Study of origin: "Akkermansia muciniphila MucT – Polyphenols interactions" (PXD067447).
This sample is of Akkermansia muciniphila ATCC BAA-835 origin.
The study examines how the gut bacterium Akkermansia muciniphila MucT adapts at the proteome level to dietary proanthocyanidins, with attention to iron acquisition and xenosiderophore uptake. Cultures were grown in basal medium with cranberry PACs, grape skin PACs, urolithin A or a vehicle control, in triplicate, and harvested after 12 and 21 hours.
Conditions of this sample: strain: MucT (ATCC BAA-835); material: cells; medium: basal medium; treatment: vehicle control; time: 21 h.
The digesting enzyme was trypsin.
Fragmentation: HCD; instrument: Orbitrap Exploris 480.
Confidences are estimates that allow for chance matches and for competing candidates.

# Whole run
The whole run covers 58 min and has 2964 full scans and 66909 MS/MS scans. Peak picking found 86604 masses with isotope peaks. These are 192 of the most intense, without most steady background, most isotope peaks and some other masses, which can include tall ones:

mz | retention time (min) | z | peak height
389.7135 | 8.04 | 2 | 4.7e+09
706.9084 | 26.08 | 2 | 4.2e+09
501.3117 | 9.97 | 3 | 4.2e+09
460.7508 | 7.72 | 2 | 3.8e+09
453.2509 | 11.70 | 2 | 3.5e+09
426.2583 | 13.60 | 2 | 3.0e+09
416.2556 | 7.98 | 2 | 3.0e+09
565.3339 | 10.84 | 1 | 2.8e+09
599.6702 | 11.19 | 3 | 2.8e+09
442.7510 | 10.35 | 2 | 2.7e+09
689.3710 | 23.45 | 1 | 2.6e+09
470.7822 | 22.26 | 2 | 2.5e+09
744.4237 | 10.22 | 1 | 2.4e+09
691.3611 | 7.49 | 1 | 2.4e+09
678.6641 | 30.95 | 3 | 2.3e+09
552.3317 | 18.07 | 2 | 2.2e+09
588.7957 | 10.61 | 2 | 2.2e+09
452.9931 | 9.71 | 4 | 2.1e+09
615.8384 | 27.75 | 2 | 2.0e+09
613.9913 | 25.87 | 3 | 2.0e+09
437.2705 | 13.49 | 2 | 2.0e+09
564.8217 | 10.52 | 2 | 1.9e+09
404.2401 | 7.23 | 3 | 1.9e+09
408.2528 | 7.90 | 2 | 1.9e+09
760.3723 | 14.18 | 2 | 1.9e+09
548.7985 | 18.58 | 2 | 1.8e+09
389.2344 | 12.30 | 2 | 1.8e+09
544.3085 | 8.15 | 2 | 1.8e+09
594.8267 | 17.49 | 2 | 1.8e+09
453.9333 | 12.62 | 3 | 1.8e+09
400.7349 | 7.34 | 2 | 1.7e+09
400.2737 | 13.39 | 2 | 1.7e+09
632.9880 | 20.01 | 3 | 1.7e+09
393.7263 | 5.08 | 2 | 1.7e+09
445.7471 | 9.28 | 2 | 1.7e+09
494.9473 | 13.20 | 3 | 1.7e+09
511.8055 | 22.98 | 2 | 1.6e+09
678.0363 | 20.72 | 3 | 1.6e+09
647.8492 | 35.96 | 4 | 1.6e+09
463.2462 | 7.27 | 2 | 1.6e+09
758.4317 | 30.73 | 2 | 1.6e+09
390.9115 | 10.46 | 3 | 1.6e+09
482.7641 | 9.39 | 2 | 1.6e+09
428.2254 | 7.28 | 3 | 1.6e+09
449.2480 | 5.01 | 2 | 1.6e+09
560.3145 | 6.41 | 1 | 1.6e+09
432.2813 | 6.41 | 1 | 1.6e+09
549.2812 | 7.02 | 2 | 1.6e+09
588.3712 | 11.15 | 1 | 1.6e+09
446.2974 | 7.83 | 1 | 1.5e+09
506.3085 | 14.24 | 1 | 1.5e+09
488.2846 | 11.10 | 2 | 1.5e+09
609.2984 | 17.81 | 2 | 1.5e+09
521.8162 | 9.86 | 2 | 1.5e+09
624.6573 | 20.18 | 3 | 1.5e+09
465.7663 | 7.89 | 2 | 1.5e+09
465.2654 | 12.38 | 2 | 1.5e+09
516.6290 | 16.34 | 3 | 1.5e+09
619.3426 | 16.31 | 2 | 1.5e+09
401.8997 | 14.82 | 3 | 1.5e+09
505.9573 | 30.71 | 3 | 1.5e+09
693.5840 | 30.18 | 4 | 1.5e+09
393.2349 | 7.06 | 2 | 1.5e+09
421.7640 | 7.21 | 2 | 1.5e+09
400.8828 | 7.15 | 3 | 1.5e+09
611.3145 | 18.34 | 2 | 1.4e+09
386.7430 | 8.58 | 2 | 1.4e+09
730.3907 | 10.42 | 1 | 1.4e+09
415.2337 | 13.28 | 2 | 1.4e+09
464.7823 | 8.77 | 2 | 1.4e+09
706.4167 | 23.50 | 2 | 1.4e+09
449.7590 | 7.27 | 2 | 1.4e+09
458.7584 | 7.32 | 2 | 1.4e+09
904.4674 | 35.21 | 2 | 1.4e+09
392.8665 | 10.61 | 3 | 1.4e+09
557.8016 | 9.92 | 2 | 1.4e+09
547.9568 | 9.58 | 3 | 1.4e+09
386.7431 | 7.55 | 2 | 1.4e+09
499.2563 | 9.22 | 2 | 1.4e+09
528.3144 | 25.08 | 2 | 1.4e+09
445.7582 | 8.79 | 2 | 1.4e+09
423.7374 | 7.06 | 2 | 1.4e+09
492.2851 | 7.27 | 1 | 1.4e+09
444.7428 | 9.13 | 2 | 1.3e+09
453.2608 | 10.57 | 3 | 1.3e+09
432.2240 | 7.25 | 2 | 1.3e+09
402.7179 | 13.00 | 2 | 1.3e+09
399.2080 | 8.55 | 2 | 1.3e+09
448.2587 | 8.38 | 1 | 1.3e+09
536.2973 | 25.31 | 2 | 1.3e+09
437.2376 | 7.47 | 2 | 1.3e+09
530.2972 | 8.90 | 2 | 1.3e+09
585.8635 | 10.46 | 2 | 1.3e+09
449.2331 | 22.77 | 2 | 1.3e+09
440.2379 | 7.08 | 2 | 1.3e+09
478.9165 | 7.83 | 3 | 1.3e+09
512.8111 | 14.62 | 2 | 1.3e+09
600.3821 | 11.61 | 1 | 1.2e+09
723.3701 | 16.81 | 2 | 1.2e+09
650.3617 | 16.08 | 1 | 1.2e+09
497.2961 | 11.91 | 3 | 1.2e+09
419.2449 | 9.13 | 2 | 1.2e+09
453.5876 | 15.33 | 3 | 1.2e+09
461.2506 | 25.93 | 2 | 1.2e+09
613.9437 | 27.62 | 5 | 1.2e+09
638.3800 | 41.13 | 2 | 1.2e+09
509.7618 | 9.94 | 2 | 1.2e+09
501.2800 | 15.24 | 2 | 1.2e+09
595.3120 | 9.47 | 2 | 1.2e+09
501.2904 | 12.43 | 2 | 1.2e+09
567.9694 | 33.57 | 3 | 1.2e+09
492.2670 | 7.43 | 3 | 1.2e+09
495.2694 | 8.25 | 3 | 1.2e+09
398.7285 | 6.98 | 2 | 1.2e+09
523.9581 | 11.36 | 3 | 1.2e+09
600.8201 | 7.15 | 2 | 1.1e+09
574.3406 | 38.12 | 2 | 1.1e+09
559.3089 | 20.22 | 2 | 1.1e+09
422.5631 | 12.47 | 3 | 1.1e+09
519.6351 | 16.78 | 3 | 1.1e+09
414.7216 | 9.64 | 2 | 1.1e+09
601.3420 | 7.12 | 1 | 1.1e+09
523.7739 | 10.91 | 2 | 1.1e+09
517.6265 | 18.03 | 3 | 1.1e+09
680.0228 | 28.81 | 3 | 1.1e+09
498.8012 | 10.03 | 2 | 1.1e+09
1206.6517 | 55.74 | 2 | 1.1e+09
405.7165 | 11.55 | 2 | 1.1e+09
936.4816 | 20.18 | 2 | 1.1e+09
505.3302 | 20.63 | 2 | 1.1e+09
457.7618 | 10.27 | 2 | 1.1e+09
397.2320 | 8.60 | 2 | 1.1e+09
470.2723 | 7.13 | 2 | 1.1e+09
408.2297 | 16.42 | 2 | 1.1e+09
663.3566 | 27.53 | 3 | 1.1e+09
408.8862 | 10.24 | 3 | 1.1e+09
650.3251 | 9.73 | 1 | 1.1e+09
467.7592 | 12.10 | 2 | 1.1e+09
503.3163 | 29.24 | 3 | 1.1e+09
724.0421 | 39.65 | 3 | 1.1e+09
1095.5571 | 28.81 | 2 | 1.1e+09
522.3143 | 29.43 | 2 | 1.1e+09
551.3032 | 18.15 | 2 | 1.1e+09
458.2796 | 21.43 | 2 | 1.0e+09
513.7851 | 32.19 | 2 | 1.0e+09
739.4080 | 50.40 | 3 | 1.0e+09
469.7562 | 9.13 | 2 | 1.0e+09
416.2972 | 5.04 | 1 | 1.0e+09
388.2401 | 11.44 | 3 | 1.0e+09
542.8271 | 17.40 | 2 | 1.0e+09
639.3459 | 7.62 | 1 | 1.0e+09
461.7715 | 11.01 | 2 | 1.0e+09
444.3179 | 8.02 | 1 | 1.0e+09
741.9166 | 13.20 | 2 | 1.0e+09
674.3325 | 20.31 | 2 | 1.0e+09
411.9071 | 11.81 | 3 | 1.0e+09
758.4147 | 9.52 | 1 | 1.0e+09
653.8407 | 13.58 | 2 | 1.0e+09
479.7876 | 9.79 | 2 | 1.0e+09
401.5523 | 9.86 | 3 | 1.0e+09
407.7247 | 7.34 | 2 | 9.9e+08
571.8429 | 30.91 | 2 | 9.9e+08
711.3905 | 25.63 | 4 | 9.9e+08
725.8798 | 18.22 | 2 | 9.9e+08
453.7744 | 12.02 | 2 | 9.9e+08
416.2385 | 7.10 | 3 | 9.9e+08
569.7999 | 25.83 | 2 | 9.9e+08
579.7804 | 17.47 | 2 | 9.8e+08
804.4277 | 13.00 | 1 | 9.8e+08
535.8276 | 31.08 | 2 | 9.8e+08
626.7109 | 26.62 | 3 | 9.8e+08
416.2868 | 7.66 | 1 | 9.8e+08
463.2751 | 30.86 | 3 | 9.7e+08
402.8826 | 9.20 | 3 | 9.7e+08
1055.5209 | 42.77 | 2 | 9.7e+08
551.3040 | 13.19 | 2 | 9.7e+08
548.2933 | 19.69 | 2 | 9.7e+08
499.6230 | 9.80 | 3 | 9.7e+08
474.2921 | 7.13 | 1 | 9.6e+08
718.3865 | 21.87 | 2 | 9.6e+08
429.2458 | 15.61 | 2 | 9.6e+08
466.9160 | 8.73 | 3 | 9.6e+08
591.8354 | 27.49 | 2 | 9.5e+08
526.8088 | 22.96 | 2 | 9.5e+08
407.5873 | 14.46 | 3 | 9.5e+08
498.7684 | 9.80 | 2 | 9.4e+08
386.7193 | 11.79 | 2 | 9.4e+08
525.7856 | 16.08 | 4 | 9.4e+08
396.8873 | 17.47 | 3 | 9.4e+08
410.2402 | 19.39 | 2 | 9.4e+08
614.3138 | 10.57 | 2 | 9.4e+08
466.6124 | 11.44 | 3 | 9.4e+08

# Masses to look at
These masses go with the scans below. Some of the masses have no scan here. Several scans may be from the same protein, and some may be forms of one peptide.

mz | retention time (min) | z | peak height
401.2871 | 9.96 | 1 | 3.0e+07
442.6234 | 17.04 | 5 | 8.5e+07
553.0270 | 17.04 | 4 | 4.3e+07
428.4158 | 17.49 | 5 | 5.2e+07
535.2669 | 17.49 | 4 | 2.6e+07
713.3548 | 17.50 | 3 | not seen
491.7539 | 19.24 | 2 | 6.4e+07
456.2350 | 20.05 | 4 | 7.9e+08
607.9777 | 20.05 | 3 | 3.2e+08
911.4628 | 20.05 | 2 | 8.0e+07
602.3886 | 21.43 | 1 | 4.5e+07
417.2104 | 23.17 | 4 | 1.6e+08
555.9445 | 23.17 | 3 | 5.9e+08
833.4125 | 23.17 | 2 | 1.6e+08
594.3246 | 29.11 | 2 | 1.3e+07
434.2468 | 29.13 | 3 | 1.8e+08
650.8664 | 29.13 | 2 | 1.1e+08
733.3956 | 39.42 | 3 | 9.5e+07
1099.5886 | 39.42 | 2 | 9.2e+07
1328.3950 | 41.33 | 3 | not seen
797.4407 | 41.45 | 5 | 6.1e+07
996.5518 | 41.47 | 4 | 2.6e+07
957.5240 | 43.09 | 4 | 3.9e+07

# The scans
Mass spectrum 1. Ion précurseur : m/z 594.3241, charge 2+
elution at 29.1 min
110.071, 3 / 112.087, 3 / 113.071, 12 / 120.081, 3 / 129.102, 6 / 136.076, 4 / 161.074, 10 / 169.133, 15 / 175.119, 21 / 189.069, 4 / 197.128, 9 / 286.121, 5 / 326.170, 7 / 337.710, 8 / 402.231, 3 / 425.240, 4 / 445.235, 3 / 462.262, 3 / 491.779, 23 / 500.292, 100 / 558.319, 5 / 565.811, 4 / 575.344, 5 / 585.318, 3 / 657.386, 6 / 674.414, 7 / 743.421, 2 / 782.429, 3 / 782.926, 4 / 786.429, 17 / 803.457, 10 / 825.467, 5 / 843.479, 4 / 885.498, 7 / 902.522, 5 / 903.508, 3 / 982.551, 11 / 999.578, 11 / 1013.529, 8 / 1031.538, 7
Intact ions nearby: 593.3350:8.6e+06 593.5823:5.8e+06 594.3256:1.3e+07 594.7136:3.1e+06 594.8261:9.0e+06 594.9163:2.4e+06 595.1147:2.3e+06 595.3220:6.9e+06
Suggested sequence: GMPVEVIMRR (0.99)
Source protein: Pyruvate, phosphate dikinase (Amuc_1974, B2UNS1)
Matched peaks:
ion	m/z
imm R-NH3	112.09
a2	161.07
PV-CO internal	169.13
y1	175.12
b2	189.07
PV internal	197.13
b3	286.12
PVE internal	326.17
y5++	337.71
y6++	402.23
PVEV internal	425.24
y3-NH3	445.24
y3	462.26
y8-NH3++	491.78
y8++	500.29
y4-NH3	558.32
y9++	565.81
y4	575.34
p-H2O++	585.32
y5-NH3	657.39
y5	674.41
y6-NH3	786.43
y6	803.46
y7-NH3	885.50
y7	902.52
y8-NH3	982.55
y8	999.58
b9	1013.53

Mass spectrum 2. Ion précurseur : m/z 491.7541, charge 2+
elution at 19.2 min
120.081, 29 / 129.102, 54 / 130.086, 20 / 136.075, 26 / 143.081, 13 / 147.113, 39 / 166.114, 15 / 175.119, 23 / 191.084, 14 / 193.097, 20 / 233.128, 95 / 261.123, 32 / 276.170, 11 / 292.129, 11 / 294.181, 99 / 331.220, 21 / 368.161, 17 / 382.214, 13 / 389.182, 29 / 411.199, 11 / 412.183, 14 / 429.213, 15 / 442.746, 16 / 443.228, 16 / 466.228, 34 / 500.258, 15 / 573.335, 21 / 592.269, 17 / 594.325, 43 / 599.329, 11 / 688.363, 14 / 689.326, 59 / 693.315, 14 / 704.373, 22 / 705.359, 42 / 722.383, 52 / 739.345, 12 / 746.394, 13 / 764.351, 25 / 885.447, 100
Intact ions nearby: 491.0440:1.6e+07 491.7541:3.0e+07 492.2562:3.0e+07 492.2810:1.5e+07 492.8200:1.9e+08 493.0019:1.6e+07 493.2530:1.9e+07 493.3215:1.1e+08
Suggested sequence: PYQKGDFK (0.99)
Source protein: Pyruvate, phosphate dikinase (Amuc_1974, B2UNS1)
Matched peaks:
ion	m/z
imm F	120.08
y1-H2O	129.10
y1-NH3	130.09
imm Y	136.08
y1	147.11
a2	233.13
b2	261.12
y2-H2O	276.17
YQ internal	292.13
y2	294.18
b3	389.18
y7++	443.23
y4	466.23
y5	594.33
b6	689.33
y6-H2O	704.37
y6-NH3	705.36
y6	722.38
y7	885.45

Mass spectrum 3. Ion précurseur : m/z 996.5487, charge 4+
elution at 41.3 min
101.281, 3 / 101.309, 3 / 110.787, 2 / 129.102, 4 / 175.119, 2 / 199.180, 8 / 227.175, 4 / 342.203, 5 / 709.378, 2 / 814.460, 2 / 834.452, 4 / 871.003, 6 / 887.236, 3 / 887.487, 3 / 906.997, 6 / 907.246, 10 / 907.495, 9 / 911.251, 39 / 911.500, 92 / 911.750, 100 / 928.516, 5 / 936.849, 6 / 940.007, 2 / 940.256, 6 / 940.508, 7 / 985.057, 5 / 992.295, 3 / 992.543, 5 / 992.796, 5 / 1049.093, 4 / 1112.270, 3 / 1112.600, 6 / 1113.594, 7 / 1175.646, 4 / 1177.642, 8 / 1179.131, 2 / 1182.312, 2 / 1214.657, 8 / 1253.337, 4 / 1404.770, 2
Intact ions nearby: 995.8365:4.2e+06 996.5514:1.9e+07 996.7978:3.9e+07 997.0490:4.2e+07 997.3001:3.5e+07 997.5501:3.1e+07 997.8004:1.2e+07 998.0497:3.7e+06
Suggested sequence: LLDPPLHEFLPQTKEQQLDLAQKIGMPVEVIMRR (0.90)
Source protein: Pyruvate, phosphate dikinase (Amuc_1974, B2UNS1)
Matched peaks:
ion	m/z
y1	175.12
a2	199.18
b2	227.18
b3	342.20
y14++	814.46
y15++	871.00
y31++++	911.25
y31++++ 13C	911.50
y31++++ 13C2	911.75
y16++	928.52
y24+++	936.85
y32++++	940.01
y32++++ 13C	940.26
y32++++ 13C2	940.51
y17++	985.06
p-NH3++++	992.30
p-NH3++++ 13C	992.54
p-NH3++++ 13C2	992.80
y18++	1049.09
y28+++	1112.27
y9-H2O	1112.60
y9-NH3	1113.59
b10	1175.65
y20++	1177.64
y30+++	1182.31
y31+++	1214.66
y24++	1404.77

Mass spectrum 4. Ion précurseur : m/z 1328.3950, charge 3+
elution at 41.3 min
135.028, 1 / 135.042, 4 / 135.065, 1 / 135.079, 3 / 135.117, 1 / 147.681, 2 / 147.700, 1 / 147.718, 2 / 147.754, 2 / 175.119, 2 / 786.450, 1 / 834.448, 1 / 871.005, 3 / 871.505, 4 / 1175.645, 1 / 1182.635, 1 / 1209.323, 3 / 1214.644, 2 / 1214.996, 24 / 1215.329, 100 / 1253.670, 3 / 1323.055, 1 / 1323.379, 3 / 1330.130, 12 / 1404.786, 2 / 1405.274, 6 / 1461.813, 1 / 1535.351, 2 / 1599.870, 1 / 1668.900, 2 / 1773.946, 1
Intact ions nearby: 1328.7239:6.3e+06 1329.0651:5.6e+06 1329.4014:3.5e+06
The same neutral mass as scan 3, in a different charge state and at about the same time. The peaks in common include that scan's b10, y1 and y15++.
Suggested sequence: LLDPPLHEFLPQTKEQQLDLAQKIGMPVEVIMRR (0.60); other (0.40)
Source protein: Pyruvate, phosphate dikinase (Amuc_1974, B2UNS1), if the peptide is right
Matched peaks:
ion	m/z
y1	175.12
b7	786.45
y15++	871.01
y15++ 13C	871.51
b10	1175.65

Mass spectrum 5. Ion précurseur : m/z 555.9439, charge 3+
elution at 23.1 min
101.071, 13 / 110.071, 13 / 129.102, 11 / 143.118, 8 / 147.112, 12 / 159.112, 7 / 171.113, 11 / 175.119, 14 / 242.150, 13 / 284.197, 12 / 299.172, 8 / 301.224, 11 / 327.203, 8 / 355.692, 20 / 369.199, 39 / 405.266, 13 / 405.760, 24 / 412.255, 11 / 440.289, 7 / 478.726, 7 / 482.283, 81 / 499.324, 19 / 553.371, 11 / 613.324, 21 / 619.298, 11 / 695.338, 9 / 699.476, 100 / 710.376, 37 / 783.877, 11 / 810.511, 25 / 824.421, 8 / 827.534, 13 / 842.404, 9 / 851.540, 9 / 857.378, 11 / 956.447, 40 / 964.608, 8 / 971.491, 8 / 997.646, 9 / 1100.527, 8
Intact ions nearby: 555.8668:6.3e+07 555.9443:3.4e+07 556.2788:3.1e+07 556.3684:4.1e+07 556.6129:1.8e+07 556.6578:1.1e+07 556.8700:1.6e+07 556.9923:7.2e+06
Suggested sequence: VSELHEFNPMLGHR (0.99)
Source protein: Pyruvate, phosphate dikinase (Amuc_1974, B2UNS1)
Matched peaks:
ion	m/z
imm H	110.07
a2	159.11
y1	175.12
y6++	355.69
y3	369.20
b8++	478.73
y4	482.28
y5	613.32
y10++	619.30
b6	695.34
y6	710.38
y13++	783.88
y7	824.42
b7	842.40
b8	956.45
y8	971.49
y9	1100.53
Looks chimeric with: LGIQPTKLLK [z=2] - y1 147.11, b2 171.11, b3 284.20, b4 412.26, y6 699.48, y7 827.53, b8 851.54, y9 997.65

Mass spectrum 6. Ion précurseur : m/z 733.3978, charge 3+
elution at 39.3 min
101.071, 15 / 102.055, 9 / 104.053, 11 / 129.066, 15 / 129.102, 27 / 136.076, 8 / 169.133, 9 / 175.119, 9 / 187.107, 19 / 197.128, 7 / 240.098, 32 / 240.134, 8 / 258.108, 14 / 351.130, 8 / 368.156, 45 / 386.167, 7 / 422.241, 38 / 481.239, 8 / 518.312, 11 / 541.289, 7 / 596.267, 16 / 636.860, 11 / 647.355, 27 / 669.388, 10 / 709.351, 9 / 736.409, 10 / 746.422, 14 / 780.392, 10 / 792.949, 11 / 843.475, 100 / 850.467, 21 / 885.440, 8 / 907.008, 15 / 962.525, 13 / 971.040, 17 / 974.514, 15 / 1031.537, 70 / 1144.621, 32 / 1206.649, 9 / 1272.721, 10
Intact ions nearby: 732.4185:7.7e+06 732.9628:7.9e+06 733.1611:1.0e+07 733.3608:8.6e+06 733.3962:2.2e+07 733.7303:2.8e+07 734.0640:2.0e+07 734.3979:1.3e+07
Suggested sequence: EQQLDLAQKIGMPVEVIMR (0.99)
Source protein: Pyruvate, phosphate dikinase (Amuc_1974, B2UNS1)
Matched peaks:
ion	m/z
imm Q	101.07
a1	102.06
imm M	104.05
PV-CO internal	169.13
y1	175.12
PV internal	197.13
b2-H2O	240.10
b2	258.11
b3-H2O	368.16
b3	386.17
y7++	422.24
b4-H2O	481.24
y4	518.31
b5-H2O	596.27
y11++	636.86
y5	647.36
b6-H2O	709.35
y13++	736.41
y6	746.42
b7-H2O	780.39
y14++	792.95
y7	843.48
y15++	850.47
y16++	907.01
y17-NH3++	962.53
y17++	971.04
y8	974.51
y9	1031.54
y10	1144.62
b11-H2O	1206.65
y11	1272.72

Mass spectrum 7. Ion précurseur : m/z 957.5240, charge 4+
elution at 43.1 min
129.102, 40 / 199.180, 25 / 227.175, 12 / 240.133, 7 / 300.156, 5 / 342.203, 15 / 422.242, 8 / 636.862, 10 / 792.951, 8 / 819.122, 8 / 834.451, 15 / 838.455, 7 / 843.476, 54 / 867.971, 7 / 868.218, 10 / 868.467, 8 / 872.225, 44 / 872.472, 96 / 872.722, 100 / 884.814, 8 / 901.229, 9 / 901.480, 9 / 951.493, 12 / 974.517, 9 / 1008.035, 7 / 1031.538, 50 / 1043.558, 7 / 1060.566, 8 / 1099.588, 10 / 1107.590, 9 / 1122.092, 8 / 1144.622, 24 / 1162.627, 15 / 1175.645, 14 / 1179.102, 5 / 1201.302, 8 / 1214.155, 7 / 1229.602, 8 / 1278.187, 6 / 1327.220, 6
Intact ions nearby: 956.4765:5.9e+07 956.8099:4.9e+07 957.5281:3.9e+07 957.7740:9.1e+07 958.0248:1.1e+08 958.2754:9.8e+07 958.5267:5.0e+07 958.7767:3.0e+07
Compared with scan 3, this peptide measures about 156.10 Da lighter. The peaks in common include scan 3's b2, b3 and b10. Shifted by that mass, divided by the ion's charge: scan 3's y15++ to 792.95 (y14++ here), y20++ to 1099.59 (y19++ here), y24+++ to 884.81 (y23+++ here), y31+++ to 1162.63 (y30+++ here), y31++++ to 872.23 (y30++++ here).
Suggested sequence: LLDPPLHEFLPQTKEQQLDLAQKIGMPVEVIMR (0.90)
Source protein: Pyruvate, phosphate dikinase (Amuc_1974, B2UNS1)
Matched peaks:
ion	m/z
a2	199.18
b2	227.18
DLA internal	300.16
b3	342.20
y7++	422.24
y14++	792.95
y7	843.48
y30++++	872.23
y30++++ 13C	872.47
y30++++ 13C2	872.72
y23+++	884.81
y8	974.52
b17++	1008.04
y9	1031.54
y19++	1099.59
b19++	1122.09
y10	1144.62
y30+++	1162.63
b10	1175.65
b21++	1214.16
b22++	1278.19

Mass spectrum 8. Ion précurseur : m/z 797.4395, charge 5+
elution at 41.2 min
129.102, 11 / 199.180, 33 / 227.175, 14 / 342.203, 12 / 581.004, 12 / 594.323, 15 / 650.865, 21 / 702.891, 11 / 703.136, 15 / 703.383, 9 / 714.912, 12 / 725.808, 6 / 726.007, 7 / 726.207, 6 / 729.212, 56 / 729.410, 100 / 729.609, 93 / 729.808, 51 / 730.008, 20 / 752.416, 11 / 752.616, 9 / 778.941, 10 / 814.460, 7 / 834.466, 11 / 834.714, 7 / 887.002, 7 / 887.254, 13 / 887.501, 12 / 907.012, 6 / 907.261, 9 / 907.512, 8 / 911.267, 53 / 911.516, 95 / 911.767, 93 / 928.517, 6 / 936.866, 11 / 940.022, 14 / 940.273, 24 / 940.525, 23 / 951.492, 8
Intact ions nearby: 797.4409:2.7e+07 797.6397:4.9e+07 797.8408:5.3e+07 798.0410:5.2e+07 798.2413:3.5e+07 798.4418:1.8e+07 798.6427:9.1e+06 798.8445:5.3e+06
Same neutral mass as scan 3, at another charge and at about the same time. Shared peaks include that scan's b2, b3, y14++ and y16++.
Suggested sequence: LLDPPLHEFLPQTKEQQLDLAQKIGMPVEVIMRR (0.90)
Source protein: Pyruvate, phosphate dikinase (Amuc_1974, B2UNS1)
Matched peaks:
ion	m/z
a2	199.18
b2	227.18
b3	342.20
y15+++	581.00
y10++	594.32
y11++	650.87
y12++	714.91
y13++	778.94
y14++	814.46
y16++	928.52

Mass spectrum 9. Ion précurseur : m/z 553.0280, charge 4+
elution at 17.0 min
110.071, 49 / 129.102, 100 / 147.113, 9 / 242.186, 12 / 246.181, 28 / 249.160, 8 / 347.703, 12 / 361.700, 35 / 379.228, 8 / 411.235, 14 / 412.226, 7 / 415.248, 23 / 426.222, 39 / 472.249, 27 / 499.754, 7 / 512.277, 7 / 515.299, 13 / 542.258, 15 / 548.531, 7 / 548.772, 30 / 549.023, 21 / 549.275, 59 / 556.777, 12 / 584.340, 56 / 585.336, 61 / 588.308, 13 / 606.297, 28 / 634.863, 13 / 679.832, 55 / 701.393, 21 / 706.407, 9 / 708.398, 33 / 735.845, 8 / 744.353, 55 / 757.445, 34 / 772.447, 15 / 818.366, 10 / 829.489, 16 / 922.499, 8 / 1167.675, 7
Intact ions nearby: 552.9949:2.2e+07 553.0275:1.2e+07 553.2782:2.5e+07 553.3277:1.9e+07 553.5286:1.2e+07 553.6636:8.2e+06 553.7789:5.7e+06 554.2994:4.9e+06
Suggested sequence: RVSELHEFNPMLGHRGC[+71.0371]R (0.35); other (0.65)
Source protein: Pyruvate, phosphate dikinase (Amuc_1974, B2UNS1), if the peptide is right
Matched peaks:
ion	m/z
imm H	110.07
b6++	361.70
b7++	426.22
b4	472.25
b8++	499.75
y13+++	542.26
p-NH3++++	548.77
p-NH3++++ 13C	549.02
y9++	549.28
b9++	556.78
b5	585.34
y10++	606.30
y11++	679.83
y12-NH3++	735.85
y12++	744.35

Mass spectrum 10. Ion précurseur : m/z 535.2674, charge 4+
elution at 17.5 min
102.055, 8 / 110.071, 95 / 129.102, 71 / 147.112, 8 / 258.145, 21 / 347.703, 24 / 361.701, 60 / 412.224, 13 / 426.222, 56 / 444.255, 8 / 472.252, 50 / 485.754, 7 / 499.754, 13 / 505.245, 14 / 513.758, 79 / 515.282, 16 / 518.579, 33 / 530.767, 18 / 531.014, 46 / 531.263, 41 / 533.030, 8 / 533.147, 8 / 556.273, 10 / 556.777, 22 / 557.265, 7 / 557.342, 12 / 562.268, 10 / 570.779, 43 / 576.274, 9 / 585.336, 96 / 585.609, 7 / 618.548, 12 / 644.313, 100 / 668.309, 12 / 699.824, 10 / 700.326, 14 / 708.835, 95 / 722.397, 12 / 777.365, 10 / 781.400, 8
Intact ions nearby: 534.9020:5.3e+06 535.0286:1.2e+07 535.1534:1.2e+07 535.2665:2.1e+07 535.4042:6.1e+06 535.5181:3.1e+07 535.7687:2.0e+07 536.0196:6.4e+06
Suggested sequence: RVSELHEFNPMLGHRGCR (0.90)
Source protein: Pyruvate, phosphate dikinase (Amuc_1974, B2UNS1)
Matched peaks:
ion	m/z
imm E	102.06
imm H	110.07
b6++	361.70
b7++	426.22
a4	444.26
b4	472.25
b8++	499.75
y9-NH3++	505.25
y9++	513.76
y13+++	518.58
p-H2O++++	530.77
p-NH3++++	531.01
p-NH3++++ 13C	531.26
y14+++	556.27
b9++	556.78
a5	557.34
y10-NH3++	562.27
y10++	570.78
b5	585.34
y11++	644.31
y6-NH3	668.31
y12-H2O++	699.82
y12-NH3++	700.33
y12++	708.84
b6	722.40
y13++	777.37

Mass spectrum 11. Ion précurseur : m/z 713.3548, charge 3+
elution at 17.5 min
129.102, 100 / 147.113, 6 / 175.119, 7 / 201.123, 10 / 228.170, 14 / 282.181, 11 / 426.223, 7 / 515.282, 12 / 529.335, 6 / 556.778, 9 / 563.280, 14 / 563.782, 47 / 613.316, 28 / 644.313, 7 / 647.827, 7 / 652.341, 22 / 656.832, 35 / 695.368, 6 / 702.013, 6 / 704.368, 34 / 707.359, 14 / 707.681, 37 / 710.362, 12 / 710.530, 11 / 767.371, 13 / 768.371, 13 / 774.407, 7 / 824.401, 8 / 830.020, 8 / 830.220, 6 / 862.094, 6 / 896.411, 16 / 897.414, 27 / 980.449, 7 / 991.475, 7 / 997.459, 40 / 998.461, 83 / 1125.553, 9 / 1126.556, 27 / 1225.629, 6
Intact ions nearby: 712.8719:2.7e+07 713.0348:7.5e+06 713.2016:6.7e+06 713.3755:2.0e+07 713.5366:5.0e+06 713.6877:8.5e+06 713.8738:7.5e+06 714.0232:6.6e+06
Same neutral mass as scan 10, at another charge and at about the same time. Shared peaks include that scan's b7++, b9++ and y11++.
Suggested sequence: RVSELHEFNPMLGHRGCR (0.90)
Source protein: Pyruvate, phosphate dikinase (Amuc_1974, B2UNS1)
Matched peaks:
ion	m/z
y1	175.12
b7++	426.22
b9++	556.78
y11++	644.31
p-NH3+++	707.68
b14++	824.40
y17++	991.48
Looks chimeric with: ISVKTEDGSYLGR [z=2] - b2 201.12, b5 529.34, y6 652.34, y7 767.37, y8 896.41, y9 997.46, y10 1125.55

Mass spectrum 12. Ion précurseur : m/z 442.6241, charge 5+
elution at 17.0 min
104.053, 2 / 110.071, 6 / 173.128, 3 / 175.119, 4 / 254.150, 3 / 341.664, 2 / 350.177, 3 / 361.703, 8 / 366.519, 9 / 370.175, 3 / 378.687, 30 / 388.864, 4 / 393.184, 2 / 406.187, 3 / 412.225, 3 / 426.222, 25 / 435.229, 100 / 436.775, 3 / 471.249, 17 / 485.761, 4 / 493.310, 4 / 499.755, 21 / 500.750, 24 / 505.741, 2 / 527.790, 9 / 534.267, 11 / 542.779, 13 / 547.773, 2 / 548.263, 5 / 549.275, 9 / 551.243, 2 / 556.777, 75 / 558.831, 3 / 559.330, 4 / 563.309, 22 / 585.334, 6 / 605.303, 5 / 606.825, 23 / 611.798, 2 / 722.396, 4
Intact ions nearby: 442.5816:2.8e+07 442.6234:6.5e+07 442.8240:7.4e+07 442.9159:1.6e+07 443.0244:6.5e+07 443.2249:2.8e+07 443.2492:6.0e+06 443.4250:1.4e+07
Against scan 11, the neutral mass is about 71.04 Da heavier. Recurring here: scan 11's b7++, b9++ and y1.
Suggested sequence: RVSELHEFNPMLGHRGC[+71.0371]R (0.70); other (0.30)
Source protein: Pyruvate, phosphate dikinase (Amuc_1974, B2UNS1), if the peptide is right
Matched peaks:
ion	m/z
imm M	104.05
imm H	110.07
y1	175.12
y5-NH3++	341.66
y5++	350.18
b6++	361.70
y9+++	366.52
y6-NH3++	370.18
y6++	378.69
y3	406.19
b7++	426.22
y7++	435.23
b8++	499.76
y8++	500.75
b9-H2O++	547.77
b9-NH3++	548.26
y9++	549.28
b9++	556.78
b5	585.33
b10++	605.30
b6	722.40

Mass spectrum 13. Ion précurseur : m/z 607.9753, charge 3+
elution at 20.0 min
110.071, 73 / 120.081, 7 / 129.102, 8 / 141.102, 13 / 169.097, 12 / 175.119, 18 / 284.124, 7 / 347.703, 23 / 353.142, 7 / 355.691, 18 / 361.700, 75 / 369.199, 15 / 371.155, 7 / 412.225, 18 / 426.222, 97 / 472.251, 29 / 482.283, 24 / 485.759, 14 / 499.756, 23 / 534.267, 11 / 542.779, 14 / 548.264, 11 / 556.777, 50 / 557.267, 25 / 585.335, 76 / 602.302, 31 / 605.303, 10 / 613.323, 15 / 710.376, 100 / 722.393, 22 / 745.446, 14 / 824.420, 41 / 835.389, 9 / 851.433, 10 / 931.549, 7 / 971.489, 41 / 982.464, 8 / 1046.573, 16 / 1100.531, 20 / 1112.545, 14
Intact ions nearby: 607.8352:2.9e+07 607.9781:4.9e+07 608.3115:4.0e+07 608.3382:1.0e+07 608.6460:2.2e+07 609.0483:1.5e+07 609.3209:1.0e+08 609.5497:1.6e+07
Compared with scan 5, this peptide measures about 156.09 Da heavier. Shared peaks include scan 5's y3, y4, y5, y6, y6++, y7, y8 and y9. Moved by the same mass, divided by the ion's charge: that scan's b6 to 851.43 (b7 here), b8 to 1112.55 (b9 here), b8++ to 556.78 (b9++ here).
Suggested sequence: RVSELHEFNPMLGHR (0.99)
Source protein: Pyruvate, phosphate dikinase (Amuc_1974, B2UNS1)
Matched peaks:
ion	m/z
imm H	110.07
b2-NH3++	120.08
y1	175.12
y6++	355.69
b6++	361.70
y3	369.20
b7++	426.22
b4	472.25
y4	482.28
b8++	499.76
b9-NH3++	548.26
b9++	556.78
b5	585.34
p-NH3+++	602.30
b10++	605.30
y5	613.32
y6	710.38
b6	722.39
y7	824.42
b7	851.43
y8	971.49
y9	1100.53
b9	1112.55

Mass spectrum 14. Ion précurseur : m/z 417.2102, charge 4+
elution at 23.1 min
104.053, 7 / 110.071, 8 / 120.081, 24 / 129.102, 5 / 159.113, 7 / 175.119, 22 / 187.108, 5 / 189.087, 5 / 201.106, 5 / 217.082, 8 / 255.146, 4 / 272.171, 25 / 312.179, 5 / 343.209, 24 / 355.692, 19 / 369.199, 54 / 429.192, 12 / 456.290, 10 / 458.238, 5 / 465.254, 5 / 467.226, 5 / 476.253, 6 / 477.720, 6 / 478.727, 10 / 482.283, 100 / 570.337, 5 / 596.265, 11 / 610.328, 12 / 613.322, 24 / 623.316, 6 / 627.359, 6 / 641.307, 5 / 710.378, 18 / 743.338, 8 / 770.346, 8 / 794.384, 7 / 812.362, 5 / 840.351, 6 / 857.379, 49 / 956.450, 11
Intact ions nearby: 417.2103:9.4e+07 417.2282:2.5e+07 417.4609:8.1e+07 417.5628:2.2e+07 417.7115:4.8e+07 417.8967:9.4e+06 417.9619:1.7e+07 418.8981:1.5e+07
Same neutral mass as scan 5, at another charge and at about the same time. The peaks in common include that scan's b8, b8++, y1, y3, y4, y5, y6 and y6++.
Suggested sequence: VSELHEFNPMLGHR (0.99)
Source protein: Pyruvate, phosphate dikinase (Amuc_1974, B2UNS1)
Matched peaks:
ion	m/z
imm M	104.05
imm H	110.07
imm F	120.08
a2	159.11
y1	175.12
b2	187.11
SE-CO internal	189.09
SE internal	217.08
y2	312.18
y6++	355.69
y3	369.20
y4-NH3	465.25
SELH internal	467.23
b8++	478.73
y4	482.28
y5	613.32
y6	710.38
b8	956.45
Looks chimeric with: KYPSFGNLAPR [z=3] - y2 272.17, y3 343.21, y4 456.29, b4 476.25, y5 570.34, b5 623.32, y6 627.36, b7 794.38

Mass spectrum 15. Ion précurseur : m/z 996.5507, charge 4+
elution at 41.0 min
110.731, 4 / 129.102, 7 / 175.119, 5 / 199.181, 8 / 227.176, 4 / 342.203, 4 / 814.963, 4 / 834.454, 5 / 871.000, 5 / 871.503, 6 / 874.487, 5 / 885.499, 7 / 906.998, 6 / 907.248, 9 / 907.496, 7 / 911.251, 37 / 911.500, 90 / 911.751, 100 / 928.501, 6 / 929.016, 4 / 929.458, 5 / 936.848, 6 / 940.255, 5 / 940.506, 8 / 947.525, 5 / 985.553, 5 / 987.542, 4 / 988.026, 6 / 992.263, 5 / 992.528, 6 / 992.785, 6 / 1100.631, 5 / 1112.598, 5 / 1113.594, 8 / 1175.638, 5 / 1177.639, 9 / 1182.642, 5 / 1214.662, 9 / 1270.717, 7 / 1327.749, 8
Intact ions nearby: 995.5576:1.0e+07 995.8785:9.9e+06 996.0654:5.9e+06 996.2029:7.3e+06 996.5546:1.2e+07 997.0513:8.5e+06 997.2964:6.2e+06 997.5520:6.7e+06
The same precursor as scan 3 and at about the same time. Recurring here: that scan's b3, b10, y1, y15++, y20++, y24+++, y31+++ and y31++++.
Suggested sequence: LLDPPLHEFLPQTKEQQLDLAQKIGMPVEVIMRR (0.60); other (0.40)
Source protein: Pyruvate, phosphate dikinase (Amuc_1974, B2UNS1), if the peptide is right
Matched peaks:
ion	m/z
y1	175.12
a2	199.18
b2	227.18
b3	342.20
y15++	871.00
y15++ 13C	871.50
y7-NH3	885.50
y31++++	911.25
y31++++ 13C	911.50
y31++++ 13C2	911.75
y24+++	936.85
y9-H2O	1112.60
y9-NH3	1113.59
b10	1175.64
y20++	1177.64
y31+++	1214.66

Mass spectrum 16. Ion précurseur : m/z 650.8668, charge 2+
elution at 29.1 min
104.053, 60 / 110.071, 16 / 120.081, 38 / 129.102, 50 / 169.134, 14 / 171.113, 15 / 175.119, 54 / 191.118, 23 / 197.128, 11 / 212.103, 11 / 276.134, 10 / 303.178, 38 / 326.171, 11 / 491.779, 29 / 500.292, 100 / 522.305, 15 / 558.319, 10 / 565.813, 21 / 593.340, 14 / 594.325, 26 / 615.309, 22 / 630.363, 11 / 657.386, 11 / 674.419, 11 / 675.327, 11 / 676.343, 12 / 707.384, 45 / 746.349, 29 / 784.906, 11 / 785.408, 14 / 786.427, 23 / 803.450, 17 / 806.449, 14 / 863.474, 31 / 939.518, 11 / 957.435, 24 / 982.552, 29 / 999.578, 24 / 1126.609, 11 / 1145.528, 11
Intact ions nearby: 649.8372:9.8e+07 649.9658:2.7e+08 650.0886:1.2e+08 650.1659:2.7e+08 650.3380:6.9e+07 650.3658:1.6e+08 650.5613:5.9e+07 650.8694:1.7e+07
Against scan 1, the neutral mass is about 113.09 Da heavier. The two peak together, so the shorter may have broken off the longer in the ion source. Recurring here: that scan's y1, y5, y6, y8, y8++ and y9++. Moved by the same mass: scan 1's b9 to 1126.61 (b10 here).
Suggested sequence: IGMPVEVIMRR (0.99)
Source protein: Pyruvate, phosphate dikinase (Amuc_1974, B2UNS1)
Matched peaks:
ion	m/z
imm M	104.05
PV-CO internal	169.13
b2	171.11
y1	175.12
PV internal	197.13
PVE internal	326.17
y8-NH3++	491.78
y8++	500.29
y4-NH3	558.32
y9++	565.81
y10++	594.33
y5-NH3	657.39
y5	674.42
y6-NH3	786.43
y6	803.45
y8-NH3	982.55
y8	999.58
b10	1126.61
Looks chimeric with: LTREDMPNMGVNAFTVR [z=3] - y4 522.31, y5 593.34, b5 615.31, y6 707.38, b6 746.35, y7 806.45, y8 863.47

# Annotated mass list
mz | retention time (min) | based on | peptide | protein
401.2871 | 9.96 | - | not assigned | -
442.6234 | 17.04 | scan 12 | RVSELHEFNPMLGHRGC[+71.0371]R (uncertain) | Pyruvate, phosphate dikinase (B2UNS1), if the peptide is right
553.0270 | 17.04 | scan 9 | RVSELHEFNPMLGHRGC[+71.0371]R (only a guess) | Pyruvate, phosphate dikinase (B2UNS1), if the peptide is right
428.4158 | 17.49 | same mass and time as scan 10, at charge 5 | RVSELHEFNPMLGHRGCR | Pyruvate, phosphate dikinase (B2UNS1)
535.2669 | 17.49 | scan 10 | RVSELHEFNPMLGHRGCR | Pyruvate, phosphate dikinase (B2UNS1)
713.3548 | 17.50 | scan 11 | RVSELHEFNPMLGHRGCR | Pyruvate, phosphate dikinase (B2UNS1)
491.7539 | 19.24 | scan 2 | PYQKGDFK | Pyruvate, phosphate dikinase (B2UNS1)
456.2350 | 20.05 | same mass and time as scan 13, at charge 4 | RVSELHEFNPMLGHR | Pyruvate, phosphate dikinase (B2UNS1)
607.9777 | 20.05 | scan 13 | RVSELHEFNPMLGHR | Pyruvate, phosphate dikinase (B2UNS1)
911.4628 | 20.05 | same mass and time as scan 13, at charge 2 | RVSELHEFNPMLGHR | Pyruvate, phosphate dikinase (B2UNS1)
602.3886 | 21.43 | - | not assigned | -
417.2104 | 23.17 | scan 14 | VSELHEFNPMLGHR | Pyruvate, phosphate dikinase (B2UNS1)
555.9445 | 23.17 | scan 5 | VSELHEFNPMLGHR | Pyruvate, phosphate dikinase (B2UNS1)
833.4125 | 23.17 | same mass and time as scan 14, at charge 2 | VSELHEFNPMLGHR | Pyruvate, phosphate dikinase (B2UNS1)
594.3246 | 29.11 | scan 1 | GMPVEVIMRR | Pyruvate, phosphate dikinase (B2UNS1)
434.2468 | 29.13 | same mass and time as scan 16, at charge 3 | IGMPVEVIMRR | Pyruvate, phosphate dikinase (B2UNS1)
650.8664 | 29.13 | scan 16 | IGMPVEVIMRR | Pyruvate, phosphate dikinase (B2UNS1)
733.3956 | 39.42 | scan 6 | EQQLDLAQKIGMPVEVIMR | Pyruvate, phosphate dikinase (B2UNS1)
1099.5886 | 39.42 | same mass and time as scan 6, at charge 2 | EQQLDLAQKIGMPVEVIMR | Pyruvate, phosphate dikinase (B2UNS1)
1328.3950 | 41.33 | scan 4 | LLDPPLHEFLPQTKEQQLDLAQKIGMPVEVIMRR (uncertain) | Pyruvate, phosphate dikinase (B2UNS1), if the peptide is right
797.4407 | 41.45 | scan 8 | LLDPPLHEFLPQTKEQQLDLAQKIGMPVEVIMRR | Pyruvate, phosphate dikinase (B2UNS1)
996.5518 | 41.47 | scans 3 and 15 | LLDPPLHEFLPQTKEQQLDLAQKIGMPVEVIMRR | Pyruvate, phosphate dikinase (B2UNS1)
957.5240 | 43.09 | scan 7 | LLDPPLHEFLPQTKEQQLDLAQKIGMPVEVIMR | Pyruvate, phosphate dikinase (B2UNS1)

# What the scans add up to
- Scans 1, 2, 3, 5, 6, 7, 8, 10, 11, 13, 14 and 16: 9 peptides of Pyruvate, phosphate dikinase (Amuc_1974, B2UNS1). These scans cover residues 636-643 and 658-708 of its 914 residues. Scans 4, 9, 12 and 15 may belong here too.